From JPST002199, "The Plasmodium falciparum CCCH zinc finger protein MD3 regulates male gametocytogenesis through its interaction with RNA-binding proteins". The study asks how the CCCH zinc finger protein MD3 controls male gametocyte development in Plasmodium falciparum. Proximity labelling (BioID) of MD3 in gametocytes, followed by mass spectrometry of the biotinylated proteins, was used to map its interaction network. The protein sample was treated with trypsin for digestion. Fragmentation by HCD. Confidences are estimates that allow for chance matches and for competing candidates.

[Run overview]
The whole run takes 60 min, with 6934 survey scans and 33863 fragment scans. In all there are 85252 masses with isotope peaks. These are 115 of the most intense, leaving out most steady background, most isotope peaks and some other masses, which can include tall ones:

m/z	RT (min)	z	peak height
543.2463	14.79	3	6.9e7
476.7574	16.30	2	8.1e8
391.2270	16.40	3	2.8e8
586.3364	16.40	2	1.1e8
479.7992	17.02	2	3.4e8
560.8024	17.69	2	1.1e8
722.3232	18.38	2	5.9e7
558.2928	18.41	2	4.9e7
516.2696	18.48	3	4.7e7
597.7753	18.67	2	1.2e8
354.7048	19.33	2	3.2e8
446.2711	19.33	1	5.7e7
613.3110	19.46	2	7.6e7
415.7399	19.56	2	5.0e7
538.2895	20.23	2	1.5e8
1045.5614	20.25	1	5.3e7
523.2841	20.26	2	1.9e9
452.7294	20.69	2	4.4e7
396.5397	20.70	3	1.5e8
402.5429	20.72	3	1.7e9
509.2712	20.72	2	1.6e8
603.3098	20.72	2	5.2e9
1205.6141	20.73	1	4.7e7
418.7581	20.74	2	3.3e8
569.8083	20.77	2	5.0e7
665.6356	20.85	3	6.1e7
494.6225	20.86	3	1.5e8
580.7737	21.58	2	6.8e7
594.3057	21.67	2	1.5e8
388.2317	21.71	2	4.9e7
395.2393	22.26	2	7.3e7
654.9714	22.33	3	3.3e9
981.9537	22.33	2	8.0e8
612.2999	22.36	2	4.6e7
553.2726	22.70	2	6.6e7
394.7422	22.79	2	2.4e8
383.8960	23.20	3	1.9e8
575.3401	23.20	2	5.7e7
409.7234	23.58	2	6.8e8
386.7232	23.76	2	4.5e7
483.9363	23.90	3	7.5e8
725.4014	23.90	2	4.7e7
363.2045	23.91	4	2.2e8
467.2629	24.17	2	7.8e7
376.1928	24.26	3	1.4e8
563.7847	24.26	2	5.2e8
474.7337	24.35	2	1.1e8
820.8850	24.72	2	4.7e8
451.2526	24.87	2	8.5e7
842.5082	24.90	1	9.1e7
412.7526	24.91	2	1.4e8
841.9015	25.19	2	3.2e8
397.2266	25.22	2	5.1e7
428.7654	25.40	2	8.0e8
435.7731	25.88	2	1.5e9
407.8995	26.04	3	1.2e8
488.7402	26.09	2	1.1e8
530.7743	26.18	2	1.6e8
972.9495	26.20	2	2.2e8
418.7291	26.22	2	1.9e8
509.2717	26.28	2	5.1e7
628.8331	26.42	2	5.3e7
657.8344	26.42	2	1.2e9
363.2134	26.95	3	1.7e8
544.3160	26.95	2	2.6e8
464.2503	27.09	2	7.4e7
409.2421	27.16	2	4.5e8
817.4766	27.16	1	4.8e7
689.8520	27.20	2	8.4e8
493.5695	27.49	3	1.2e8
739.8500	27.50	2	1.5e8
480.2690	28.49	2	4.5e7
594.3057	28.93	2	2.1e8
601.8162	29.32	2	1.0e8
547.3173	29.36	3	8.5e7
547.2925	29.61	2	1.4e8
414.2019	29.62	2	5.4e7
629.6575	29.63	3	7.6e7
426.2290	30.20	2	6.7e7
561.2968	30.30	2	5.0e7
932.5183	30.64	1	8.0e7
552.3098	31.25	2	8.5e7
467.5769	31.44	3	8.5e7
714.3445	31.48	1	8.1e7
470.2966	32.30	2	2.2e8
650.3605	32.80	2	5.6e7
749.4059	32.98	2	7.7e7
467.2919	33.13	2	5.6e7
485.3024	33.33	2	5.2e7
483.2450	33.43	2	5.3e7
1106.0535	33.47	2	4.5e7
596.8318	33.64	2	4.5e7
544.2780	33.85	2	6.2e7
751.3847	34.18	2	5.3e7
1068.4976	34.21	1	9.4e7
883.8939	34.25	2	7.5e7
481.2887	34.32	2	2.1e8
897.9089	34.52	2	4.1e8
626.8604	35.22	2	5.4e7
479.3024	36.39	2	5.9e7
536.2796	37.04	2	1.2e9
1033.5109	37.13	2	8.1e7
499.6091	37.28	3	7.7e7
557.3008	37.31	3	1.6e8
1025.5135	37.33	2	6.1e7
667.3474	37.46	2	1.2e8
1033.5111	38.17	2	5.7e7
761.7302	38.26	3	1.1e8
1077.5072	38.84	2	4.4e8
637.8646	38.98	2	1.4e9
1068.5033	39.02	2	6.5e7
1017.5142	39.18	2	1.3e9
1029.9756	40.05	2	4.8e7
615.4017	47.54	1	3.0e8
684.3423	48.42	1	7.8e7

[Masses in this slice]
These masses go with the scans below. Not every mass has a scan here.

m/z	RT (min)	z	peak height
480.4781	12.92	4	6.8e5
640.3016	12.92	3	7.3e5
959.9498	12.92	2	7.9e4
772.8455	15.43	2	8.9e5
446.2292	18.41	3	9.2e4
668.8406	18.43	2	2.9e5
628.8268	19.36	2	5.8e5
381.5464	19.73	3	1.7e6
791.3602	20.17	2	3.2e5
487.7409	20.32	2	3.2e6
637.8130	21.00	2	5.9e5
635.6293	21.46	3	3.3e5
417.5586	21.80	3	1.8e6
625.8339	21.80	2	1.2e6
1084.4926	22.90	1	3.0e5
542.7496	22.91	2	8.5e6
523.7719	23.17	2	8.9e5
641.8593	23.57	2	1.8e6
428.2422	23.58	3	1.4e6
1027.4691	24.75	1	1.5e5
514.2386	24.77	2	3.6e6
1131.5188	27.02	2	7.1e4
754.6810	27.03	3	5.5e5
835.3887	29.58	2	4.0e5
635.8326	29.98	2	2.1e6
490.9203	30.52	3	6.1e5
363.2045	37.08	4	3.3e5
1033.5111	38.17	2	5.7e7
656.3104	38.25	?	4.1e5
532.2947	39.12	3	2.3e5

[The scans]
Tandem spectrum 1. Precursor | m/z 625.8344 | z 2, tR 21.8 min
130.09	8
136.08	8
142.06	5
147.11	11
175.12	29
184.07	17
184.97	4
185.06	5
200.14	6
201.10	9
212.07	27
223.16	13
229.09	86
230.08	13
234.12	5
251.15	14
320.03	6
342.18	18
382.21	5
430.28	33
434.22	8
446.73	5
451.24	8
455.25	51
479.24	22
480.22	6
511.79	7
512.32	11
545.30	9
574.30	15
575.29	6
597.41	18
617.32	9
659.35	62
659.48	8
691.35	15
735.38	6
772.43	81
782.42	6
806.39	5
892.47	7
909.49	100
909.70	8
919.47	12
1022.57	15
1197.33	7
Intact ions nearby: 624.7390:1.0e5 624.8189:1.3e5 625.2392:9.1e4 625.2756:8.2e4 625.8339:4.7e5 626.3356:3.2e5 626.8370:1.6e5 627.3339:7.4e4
Rank 1: NNIHINDAAIR
Estimated confidence: 99%
Identified fragments: 175.12 y1; 430.28 y4; 545.30 y5; 659.35 y6; 772.43 y7; 909.49 y8; 455.25 y8(2+); 1022.57 y9; 511.79 y9(2+); 229.09 b2; 342.18 b3; 479.24 b4; 892.47 y8-NH3; 446.73 y8-NH3(2+); 212.07 b2-NH3; 575.29 b5-NH3; 201.10 a2; 451.24 a4; 617.32 p-NH3(2+); 223.16 internal IH-CO; 230.08 internal ND; 251.15 internal IH

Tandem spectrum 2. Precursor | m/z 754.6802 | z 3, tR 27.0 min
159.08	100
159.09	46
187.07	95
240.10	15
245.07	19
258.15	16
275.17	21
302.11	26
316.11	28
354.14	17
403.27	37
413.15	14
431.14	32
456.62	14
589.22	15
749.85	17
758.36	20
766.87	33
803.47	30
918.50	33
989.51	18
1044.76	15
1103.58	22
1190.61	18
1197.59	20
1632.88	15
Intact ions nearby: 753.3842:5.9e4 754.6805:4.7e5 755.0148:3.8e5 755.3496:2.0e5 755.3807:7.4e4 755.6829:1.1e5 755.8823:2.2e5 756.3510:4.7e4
Rank 1: DAEDWLNNNSNADSEALKQK
Estimated confidence: 99%
Identified fragments: 275.17 y2; 403.27 y3; 803.47 y7; 918.50 y8; 989.51 y9; 1103.58 y10; 1190.61 y11; 766.87 y14(2+); 187.07 b2; 316.11 b3; 431.14 b4; 258.15 y2-NH3; 758.36 y14-NH3(2+); 159.08 a2; 302.11 internal DW; 159.09 imm. W

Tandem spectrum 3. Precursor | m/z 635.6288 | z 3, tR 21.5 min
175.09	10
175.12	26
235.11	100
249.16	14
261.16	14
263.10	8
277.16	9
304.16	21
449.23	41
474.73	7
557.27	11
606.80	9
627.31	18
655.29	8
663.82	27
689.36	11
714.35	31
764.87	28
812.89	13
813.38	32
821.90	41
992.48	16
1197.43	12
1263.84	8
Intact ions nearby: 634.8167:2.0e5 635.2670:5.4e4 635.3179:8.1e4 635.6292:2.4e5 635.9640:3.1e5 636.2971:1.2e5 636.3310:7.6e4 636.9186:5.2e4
Rank 1: DFNTTNVTDNRPPEER
Estimated confidence: 99%
Identified fragments: 175.12 y1; 304.16 y2; 627.31 y5; 449.23 y7(2+); 557.27 y9(2+); 606.80 y10(2+); 663.82 y11(2+); 714.35 y12(2+); 764.87 y13(2+); 821.90 y14(2+); 263.10 b2; 812.89 y14-H2O(2+); 813.38 y14-NH3(2+); 235.11 a2

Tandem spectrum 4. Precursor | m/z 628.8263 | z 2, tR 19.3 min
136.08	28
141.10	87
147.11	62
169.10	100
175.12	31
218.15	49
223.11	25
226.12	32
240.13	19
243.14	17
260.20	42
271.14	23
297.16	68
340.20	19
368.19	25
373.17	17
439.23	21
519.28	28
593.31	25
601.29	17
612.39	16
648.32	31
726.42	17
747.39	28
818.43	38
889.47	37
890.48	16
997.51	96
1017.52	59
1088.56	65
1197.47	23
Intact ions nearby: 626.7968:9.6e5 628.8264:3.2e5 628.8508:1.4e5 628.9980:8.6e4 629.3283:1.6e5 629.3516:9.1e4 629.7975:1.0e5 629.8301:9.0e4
Rank 1: APAGAAAVETAEAK
Estimated confidence: 99%
Identified fragments: 147.11 y1; 218.15 y2; 519.28 y5; 648.32 y6; 747.39 y7; 818.43 y8; 889.47 y9; 1017.52 y11; 1088.56 y12; 593.31 y13(2+); 169.10 b2; 240.13 b3; 297.16 b4; 368.19 b5; 439.23 b6; 141.10 a2; 226.12 internal PAG; 271.14 internal AGAA

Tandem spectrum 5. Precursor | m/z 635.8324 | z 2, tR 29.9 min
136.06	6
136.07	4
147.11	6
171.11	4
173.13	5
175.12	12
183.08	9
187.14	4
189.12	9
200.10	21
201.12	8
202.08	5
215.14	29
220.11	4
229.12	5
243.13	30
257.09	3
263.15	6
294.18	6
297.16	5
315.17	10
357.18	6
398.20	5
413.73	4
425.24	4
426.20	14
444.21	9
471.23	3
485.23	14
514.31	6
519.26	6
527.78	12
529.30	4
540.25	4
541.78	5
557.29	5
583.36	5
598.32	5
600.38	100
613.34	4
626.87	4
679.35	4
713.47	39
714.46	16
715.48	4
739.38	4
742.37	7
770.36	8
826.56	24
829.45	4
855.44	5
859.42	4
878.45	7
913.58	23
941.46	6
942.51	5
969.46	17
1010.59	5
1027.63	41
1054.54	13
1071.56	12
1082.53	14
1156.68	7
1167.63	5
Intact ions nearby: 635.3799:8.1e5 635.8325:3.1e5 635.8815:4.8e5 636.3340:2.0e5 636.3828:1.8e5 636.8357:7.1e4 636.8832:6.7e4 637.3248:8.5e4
Rank 1: AQELRPNC(cam)LLG
Estimated confidence: 99%
Identified fragments: 189.12 y2; 829.45 y7; 942.51 y8; 1071.56 y9; 200.10 b2; 598.32 b5; 969.46 b8; 485.23 b8(2+); 1082.53 b9; 541.78 b9(2+); 171.11 y2-H2O; 1054.54 y9-NH3; 527.78 y9-NH3(2+); 183.08 b2-NH3; 941.46 a8

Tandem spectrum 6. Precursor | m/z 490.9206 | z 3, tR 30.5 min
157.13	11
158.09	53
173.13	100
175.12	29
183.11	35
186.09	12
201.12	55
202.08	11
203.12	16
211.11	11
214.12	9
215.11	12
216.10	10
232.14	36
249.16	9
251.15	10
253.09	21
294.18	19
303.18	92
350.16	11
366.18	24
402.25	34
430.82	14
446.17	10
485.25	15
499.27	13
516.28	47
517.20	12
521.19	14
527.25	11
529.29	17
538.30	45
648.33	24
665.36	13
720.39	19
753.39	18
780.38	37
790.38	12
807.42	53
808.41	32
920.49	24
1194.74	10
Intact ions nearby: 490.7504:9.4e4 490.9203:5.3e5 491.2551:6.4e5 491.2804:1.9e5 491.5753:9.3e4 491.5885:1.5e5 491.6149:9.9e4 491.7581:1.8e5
Rank 1: NALDHLSGFNVAGR
Estimated confidence: 99%
Identified fragments: 175.12 y1; 232.14 y2; 303.18 y3; 402.25 y4; 516.28 y5; 720.39 y7; 807.42 y8; 920.49 y9; 529.29 y10(2+); 186.09 b2; 808.41 b8; 215.11 y2-NH3; 499.27 y5-NH3; 790.38 b8-H2O; 158.09 a2; 485.25 p-NH3(3+); 173.13 internal LS-CO; 183.11 internal LS-H2O; 201.12 internal LS; 214.12 internal NV; 251.15 internal HL; 253.09 internal DH; 366.18 internal LDH

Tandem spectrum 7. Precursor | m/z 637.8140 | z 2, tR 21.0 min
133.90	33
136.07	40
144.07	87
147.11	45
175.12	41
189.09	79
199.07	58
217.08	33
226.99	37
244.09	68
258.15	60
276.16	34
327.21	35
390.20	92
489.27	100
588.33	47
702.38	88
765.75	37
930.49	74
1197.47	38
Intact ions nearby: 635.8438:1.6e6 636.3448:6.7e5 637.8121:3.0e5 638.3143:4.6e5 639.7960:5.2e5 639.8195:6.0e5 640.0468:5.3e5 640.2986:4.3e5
Rank 1: DTQDINVVNEK
Estimated confidence: 99%
Identified fragments: 147.11 y1; 276.16 y2; 390.20 y3; 489.27 y4; 588.33 y5; 702.38 y6; 930.49 y8; 217.08 b2; 258.15 y2-H2O; 199.07 b2-H2O; 189.09 a2; 244.09 internal QD

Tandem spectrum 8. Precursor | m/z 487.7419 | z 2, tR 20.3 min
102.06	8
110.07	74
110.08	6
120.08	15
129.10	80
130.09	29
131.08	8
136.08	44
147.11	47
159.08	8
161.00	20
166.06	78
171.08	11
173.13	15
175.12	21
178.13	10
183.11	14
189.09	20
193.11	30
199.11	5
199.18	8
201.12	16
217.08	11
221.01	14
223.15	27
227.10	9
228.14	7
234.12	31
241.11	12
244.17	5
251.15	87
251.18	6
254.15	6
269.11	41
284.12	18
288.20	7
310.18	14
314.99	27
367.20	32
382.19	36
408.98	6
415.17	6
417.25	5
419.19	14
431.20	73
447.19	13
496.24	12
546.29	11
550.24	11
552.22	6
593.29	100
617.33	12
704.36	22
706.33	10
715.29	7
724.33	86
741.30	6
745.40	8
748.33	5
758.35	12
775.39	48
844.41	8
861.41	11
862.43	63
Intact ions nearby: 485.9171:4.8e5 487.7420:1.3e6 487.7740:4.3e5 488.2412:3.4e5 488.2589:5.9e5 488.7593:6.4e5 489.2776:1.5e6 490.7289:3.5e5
Rank 1: IHMPEGYK
Estimated confidence: 99%
Identified fragments: 147.11 y1; 310.18 y2; 367.20 y3; 496.24 y4; 593.29 y5; 724.33 y6; 431.20 y7(2+); 251.15 b2; 382.19 b3; 129.10 y1-H2O; 130.09 y1-NH3; 706.33 y6-H2O; 223.15 a2; 199.11 internal PE-CO; 227.10 internal PE; 241.11 internal HM-CO; 269.11 internal HM; 284.12 internal PEG; 447.19 internal PEGY; 102.06 imm. E; 110.07 imm. H; 136.08 imm. Y
Likely also present: ISASAEELR, charge 2, m/z 488.26; its peaks: 175.12 y1; 201.12 b2; 288.20 y2; 417.25 y3; 546.29 y4; 704.36 y6; 775.39 y7; 862.43 y8

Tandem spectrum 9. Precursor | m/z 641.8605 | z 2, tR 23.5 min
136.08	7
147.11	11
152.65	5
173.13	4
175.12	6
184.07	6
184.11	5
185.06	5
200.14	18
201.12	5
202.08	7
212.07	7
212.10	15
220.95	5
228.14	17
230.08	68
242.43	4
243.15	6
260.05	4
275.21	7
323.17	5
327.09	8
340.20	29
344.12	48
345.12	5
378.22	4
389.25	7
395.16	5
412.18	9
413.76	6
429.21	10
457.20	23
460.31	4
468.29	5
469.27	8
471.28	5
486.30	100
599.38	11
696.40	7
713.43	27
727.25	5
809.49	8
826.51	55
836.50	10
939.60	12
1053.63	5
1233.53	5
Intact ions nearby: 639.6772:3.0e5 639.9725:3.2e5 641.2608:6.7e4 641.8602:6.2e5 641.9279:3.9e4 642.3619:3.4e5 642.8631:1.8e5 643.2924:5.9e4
Rank 1: NDNIINIPNKK
Estimated confidence: 99%
Identified fragments: 147.11 y1; 275.21 y2; 389.25 y3; 486.30 y4; 599.38 y5; 713.43 y6; 826.51 y7; 413.76 y7(2+); 939.60 y8; 230.08 b2; 344.12 b3; 457.20 b4; 469.27 y4-NH3; 696.40 y6-NH3; 809.49 y7-NH3; 212.07 b2-H2O; 327.09 b3-NH3; 202.08 a2; 429.21 a4; 184.11 internal PN-CO; 200.14 internal NI-CO; 212.10 internal PN; 228.14 internal NI; 243.15 internal NK; 340.20 internal PNK

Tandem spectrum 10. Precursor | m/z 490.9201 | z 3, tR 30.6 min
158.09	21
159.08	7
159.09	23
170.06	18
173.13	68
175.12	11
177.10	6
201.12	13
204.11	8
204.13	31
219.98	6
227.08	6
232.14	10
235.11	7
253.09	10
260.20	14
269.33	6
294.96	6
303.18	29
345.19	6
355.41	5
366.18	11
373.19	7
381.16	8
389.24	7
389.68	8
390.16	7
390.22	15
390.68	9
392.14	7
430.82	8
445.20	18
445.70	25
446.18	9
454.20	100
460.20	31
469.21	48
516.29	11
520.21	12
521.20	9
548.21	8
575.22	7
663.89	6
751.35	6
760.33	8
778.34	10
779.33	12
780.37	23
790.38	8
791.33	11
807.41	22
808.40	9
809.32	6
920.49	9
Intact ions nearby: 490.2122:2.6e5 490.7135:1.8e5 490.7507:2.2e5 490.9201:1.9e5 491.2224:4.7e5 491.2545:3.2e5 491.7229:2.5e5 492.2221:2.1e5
The same precursor as scan 6 and at about the same time. The peaks in common include scan 6's b8, y1, y2, y3, y5, y8 and y9.
Rank 1: NALDHLSGFNVAGR
Estimated confidence: 99%
Identified fragments: 175.12 y1; 232.14 y2; 303.18 y3; 516.29 y5; 807.41 y8; 920.49 y9; 808.40 b8; 790.38 b8-H2O; 158.09 a2

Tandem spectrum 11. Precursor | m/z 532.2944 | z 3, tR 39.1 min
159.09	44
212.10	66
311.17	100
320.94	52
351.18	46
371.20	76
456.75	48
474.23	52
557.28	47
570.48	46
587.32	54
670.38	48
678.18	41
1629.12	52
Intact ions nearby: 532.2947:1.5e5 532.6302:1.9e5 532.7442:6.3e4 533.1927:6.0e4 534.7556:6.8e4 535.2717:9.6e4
Rank 1: PNVYLPQILWHSK
Estimated confidence: 99%
Identified fragments: 371.20 y3; 557.28 y4; 670.38 y5; 212.10 b2; 311.17 b3; 474.23 b4; 587.32 b5; 159.09 imm. W

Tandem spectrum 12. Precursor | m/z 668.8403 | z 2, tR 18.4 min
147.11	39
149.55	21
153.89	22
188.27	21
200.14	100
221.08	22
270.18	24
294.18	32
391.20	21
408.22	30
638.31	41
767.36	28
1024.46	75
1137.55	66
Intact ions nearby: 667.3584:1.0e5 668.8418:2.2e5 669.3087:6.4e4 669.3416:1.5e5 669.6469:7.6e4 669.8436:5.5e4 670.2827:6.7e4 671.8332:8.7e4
Rank 1: AKIEQETENFK
Estimated confidence: 99%
Identified fragments: 147.11 y1; 294.18 y2; 408.22 y3; 638.31 y5; 767.36 y6; 1024.46 y8; 1137.55 y9; 200.14 b2; 391.20 y3-NH3

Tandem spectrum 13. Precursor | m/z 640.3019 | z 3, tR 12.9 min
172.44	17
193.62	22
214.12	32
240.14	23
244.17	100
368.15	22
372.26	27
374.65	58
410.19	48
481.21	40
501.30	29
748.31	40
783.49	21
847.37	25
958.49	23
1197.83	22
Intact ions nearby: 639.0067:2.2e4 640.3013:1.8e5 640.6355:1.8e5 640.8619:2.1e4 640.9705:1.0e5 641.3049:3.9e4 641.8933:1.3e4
Rank 1: TEHHENVNEDNVEKPK
Estimated confidence: 90%
Identified fragments: 244.17 y2; 372.26 y3; 501.30 y4; 958.49 y8; 368.15 b3; 748.31 b6; 374.65 b6(2+); 847.37 b7; 481.21 b8(2+); 214.12 internal NV

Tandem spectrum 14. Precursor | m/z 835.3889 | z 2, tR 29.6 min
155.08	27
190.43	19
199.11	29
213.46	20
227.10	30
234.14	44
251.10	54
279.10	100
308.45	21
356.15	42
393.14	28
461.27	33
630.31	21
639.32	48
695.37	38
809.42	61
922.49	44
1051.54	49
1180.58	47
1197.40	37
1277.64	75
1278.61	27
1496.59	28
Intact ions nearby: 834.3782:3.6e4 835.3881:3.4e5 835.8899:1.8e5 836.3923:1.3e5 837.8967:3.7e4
Rank 1: YDNPEEINSFNISK
Estimated confidence: 99%
Identified fragments: 234.14 y2; 461.27 y4; 695.37 y6; 809.42 y7; 922.49 y8; 1051.54 y9; 1180.58 y10; 1277.64 y11; 639.32 y11(2+); 279.10 b2; 393.14 b3; 630.31 y11-H2O(2+); 251.10 a2; 199.11 internal PE-CO; 227.10 internal PE; 356.15 internal PEE

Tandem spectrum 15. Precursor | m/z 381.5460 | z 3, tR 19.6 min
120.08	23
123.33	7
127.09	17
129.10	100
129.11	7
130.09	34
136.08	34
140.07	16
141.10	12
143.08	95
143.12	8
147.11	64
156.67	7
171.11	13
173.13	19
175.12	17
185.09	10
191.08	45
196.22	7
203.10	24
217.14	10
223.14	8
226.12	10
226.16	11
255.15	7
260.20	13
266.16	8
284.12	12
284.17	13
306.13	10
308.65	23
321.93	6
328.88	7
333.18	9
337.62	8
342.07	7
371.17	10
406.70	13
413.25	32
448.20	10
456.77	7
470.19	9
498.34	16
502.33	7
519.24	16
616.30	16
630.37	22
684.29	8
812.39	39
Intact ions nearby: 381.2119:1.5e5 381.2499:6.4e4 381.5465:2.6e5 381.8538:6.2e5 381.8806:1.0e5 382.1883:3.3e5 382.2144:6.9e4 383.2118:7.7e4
Rank 1: KGIGGIPADADK as its M+1 isotope
Estimated confidence: 99%
Identified fragments: 147.11 y1; 333.18 y3; 448.20 y4; 519.24 y5; 616.30 y6; 308.65 y6(2+); 413.25 b5; 129.10 y1-H2O; 130.09 y1-NH3; 141.10 b3-H2O(2+); 284.12 internal PAD; 470.19 internal PADAD

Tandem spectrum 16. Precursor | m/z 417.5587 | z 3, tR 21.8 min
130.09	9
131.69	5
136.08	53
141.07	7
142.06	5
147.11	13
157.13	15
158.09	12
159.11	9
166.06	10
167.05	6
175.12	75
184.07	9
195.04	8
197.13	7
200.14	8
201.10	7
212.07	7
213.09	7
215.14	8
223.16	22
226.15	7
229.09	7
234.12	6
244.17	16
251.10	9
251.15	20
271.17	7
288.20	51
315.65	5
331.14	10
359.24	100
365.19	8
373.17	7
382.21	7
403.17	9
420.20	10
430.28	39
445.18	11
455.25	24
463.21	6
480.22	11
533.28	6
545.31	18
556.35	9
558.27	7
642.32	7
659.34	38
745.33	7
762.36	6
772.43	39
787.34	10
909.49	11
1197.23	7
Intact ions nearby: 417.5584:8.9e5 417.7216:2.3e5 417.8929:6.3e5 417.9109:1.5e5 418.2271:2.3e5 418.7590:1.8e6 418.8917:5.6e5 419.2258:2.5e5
The same neutral mass as scan 1, in a different charge state and at about the same time. Recurring here: that scan's b2, y1, y4, y5, y6, y7, y8 and y8(2+).
Rank 1: NNIHINDAAIR
Estimated confidence: 99%
Identified fragments: 175.12 y1; 288.20 y2; 359.24 y3; 430.28 y4; 545.31 y5; 659.34 y6; 772.43 y7; 909.49 y8; 455.25 y8(2+); 229.09 b2; 158.09 y1-NH3; 271.17 y2-NH3; 642.32 y6-NH3; 212.07 b2-NH3; 223.16 internal IH-CO; 251.15 internal IH; 365.19 internal NIH; 480.22 internal HIND

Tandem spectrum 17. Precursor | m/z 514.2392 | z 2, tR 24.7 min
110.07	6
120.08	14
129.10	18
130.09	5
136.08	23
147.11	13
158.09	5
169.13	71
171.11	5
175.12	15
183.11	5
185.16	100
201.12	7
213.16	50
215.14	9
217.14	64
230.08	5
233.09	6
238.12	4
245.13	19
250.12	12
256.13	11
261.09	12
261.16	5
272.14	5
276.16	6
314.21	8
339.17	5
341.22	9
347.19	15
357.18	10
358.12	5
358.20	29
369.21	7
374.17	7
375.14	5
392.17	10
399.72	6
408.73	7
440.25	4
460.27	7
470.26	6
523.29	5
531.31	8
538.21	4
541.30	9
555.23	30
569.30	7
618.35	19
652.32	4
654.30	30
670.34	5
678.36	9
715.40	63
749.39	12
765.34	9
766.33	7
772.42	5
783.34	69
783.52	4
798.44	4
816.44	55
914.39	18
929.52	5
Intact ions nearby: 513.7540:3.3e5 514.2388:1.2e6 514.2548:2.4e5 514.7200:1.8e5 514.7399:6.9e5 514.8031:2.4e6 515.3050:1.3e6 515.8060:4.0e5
Rank 1: LMEVYCNR
Estimated confidence: 99%
Identified fragments: 175.12 y1; 392.17 y3; 555.23 y4; 654.30 y5; 783.34 y6; 914.39 y7; 245.13 b2; 374.17 b3; 158.09 y1-NH3; 272.14 y2-NH3; 375.14 y3-NH3; 538.21 y4-NH3; 765.34 y6-H2O; 217.14 a2; 136.08 imm. Y

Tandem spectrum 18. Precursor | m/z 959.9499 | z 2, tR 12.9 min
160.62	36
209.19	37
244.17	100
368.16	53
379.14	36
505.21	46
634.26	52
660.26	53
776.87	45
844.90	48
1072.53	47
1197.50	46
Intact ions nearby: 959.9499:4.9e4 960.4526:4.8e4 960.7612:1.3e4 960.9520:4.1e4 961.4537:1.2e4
Rank 1: TEHHENVNEDNVEKPK
Estimated confidence: 90%
Identified fragments: 244.17 y2; 1072.53 y9; 844.90 y14(2+); 368.16 b3; 505.21 b4; 634.26 b5; 660.26 b11(2+)

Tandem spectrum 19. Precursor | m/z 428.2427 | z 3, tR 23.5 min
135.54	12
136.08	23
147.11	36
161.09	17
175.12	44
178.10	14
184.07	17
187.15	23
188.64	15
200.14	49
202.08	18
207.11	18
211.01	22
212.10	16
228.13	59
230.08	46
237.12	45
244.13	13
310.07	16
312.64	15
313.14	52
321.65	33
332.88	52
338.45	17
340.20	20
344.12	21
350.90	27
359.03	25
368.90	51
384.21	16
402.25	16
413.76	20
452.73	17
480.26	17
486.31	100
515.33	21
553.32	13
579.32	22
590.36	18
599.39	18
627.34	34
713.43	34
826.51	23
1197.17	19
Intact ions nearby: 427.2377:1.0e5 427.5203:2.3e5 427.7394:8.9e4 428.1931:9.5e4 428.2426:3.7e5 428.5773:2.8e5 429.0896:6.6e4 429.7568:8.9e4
Same neutral mass as scan 9, at another charge and at about the same time. The peaks in common include scan 9's b2, b3, y1, y4, y5, y6 and y7(2+).
Rank 1: NDNIINIPNKK
Estimated confidence: 99%
Identified fragments: 147.11 y1; 486.31 y4; 599.39 y5; 713.43 y6; 413.76 y7(2+); 230.08 b2; 344.12 b3; 202.08 a2; 340.20 internal PNK

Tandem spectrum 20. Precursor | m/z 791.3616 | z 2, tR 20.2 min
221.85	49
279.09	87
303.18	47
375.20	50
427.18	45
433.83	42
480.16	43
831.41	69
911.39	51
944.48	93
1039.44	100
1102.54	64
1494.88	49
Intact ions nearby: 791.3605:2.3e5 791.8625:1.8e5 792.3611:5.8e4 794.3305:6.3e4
Rank 1: YDNSSALNDNLNNK
Estimated confidence: 85%
Lower-ranked matches: something else [15%]
Identified fragments: 375.20 y3; 831.41 y7; 944.48 y8; 1102.54 y10; 279.09 b2; 480.16 b4

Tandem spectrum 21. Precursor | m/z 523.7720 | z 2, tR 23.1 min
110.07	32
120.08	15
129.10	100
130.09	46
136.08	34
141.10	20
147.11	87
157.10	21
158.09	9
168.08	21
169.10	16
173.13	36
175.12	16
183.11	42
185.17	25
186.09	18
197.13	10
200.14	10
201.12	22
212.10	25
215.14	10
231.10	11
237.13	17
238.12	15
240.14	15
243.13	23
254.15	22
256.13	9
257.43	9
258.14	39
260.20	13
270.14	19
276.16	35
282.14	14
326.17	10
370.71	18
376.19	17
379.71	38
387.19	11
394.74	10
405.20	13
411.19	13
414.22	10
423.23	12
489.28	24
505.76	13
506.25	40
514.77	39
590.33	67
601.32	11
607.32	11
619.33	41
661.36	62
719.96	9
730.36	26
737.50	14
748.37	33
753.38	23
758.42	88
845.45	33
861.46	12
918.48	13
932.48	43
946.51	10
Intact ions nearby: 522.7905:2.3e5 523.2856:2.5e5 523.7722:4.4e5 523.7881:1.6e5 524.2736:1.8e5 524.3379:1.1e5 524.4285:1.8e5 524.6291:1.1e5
Rank 1: QGLELTEEK
Estimated confidence: 99%
Identified fragments: 147.11 y1; 276.16 y2; 405.20 y3; 506.25 y4; 619.33 y5; 748.37 y6; 861.46 y7; 918.48 y8; 186.09 b2; 129.10 y1-H2O; 130.09 y1-NH3; 258.14 y2-H2O; 387.19 y3-H2O; 601.32 y5-H2O; 730.36 y6-H2O; 168.08 b2-H2O; 282.14 b3-NH3; 411.19 b4-NH3; 753.38 b7-H2O; 158.09 a2; 514.77 p-H2O(2+)

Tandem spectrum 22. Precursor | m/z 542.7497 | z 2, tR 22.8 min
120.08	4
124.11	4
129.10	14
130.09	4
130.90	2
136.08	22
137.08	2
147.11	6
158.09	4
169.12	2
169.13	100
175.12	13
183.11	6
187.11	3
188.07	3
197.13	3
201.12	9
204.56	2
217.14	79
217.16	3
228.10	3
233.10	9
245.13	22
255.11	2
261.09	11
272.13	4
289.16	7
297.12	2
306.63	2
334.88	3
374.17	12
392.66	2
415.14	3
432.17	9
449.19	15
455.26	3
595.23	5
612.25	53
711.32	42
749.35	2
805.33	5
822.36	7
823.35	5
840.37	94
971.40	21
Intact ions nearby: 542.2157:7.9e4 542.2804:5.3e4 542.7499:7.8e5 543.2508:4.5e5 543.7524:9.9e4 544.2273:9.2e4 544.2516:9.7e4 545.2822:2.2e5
Relative to scan 17, this peptide measures about 57.02 Da heavier. Shared peaks include that scan's b2, b3 and y1. Moved by the same mass: scan 17's y3 to 449.19, y4 to 612.25, y5 to 711.32, y6 to 840.37, y7 to 971.40.
Rank 1: LMEVYC(cam)NR
Estimated confidence: 99%
Identified fragments: 175.12 y1; 289.16 y2; 449.19 y3; 612.25 y4; 306.63 y4(2+); 711.32 y5; 840.37 y6; 971.40 y7; 245.13 b2; 374.17 b3; 158.09 y1-NH3; 272.13 y2-NH3; 432.17 y3-NH3; 595.23 y4-NH3; 822.36 y6-H2O; 217.14 a2; 233.10 internal ME-CO; 261.09 internal ME; 136.08 imm. Y; 137.08 imm. Y M+1

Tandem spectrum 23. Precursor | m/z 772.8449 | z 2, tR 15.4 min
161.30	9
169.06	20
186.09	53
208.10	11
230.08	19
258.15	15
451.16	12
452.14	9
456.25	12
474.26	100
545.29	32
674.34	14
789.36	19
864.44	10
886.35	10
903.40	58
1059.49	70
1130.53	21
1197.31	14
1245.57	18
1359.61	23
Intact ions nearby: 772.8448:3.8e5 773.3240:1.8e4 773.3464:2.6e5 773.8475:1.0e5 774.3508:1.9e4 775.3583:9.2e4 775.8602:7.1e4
Rank 1: GQNDAGVNDEAPTEK
Estimated confidence: 99%
Identified fragments: 474.26 y4; 545.29 y5; 674.34 y6; 789.36 y7; 903.40 y8; 1059.49 y10; 1130.53 y11; 1245.57 y12; 1359.61 y13; 186.09 b2; 258.15 y2-H2O; 456.25 y4-H2O; 169.06 b2-NH3; 230.08 internal ND

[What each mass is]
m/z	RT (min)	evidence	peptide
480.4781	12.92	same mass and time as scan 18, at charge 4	TEHHENVNEDNVEKPK
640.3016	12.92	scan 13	TEHHENVNEDNVEKPK
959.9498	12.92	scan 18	TEHHENVNEDNVEKPK
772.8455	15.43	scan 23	GQNDAGVNDEAPTEK
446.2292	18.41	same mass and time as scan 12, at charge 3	AKIEQETENFK
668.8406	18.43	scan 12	AKIEQETENFK
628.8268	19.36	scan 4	APAGAAAVETAEAK
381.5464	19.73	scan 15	KGIGGIPADADK as its M+1 isotope
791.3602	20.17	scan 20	YDNSSALNDNLNNK
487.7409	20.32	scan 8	IHMPEGYK
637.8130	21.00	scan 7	DTQDINVVNEK
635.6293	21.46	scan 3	DFNTTNVTDNRPPEER
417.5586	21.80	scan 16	NNIHINDAAIR
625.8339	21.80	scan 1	NNIHINDAAIR
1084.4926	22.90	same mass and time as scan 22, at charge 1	LMEVYC(cam)NR
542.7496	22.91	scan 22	LMEVYC(cam)NR
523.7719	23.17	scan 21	QGLELTEEK
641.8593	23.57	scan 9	NDNIINIPNKK
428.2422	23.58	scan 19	NDNIINIPNKK
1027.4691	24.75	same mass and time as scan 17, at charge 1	LMEVYCNR
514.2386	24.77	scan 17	LMEVYCNR
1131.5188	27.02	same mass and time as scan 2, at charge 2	DAEDWLNNNSNADSEALKQK
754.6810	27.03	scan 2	DAEDWLNNNSNADSEALKQK
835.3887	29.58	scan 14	YDNPEEINSFNISK
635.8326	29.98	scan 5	AQELRPNC(cam)LLG
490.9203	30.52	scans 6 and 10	NALDHLSGFNVAGR
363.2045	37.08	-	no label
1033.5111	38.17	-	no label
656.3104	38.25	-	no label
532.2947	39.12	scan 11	PNVYLPQILWHSK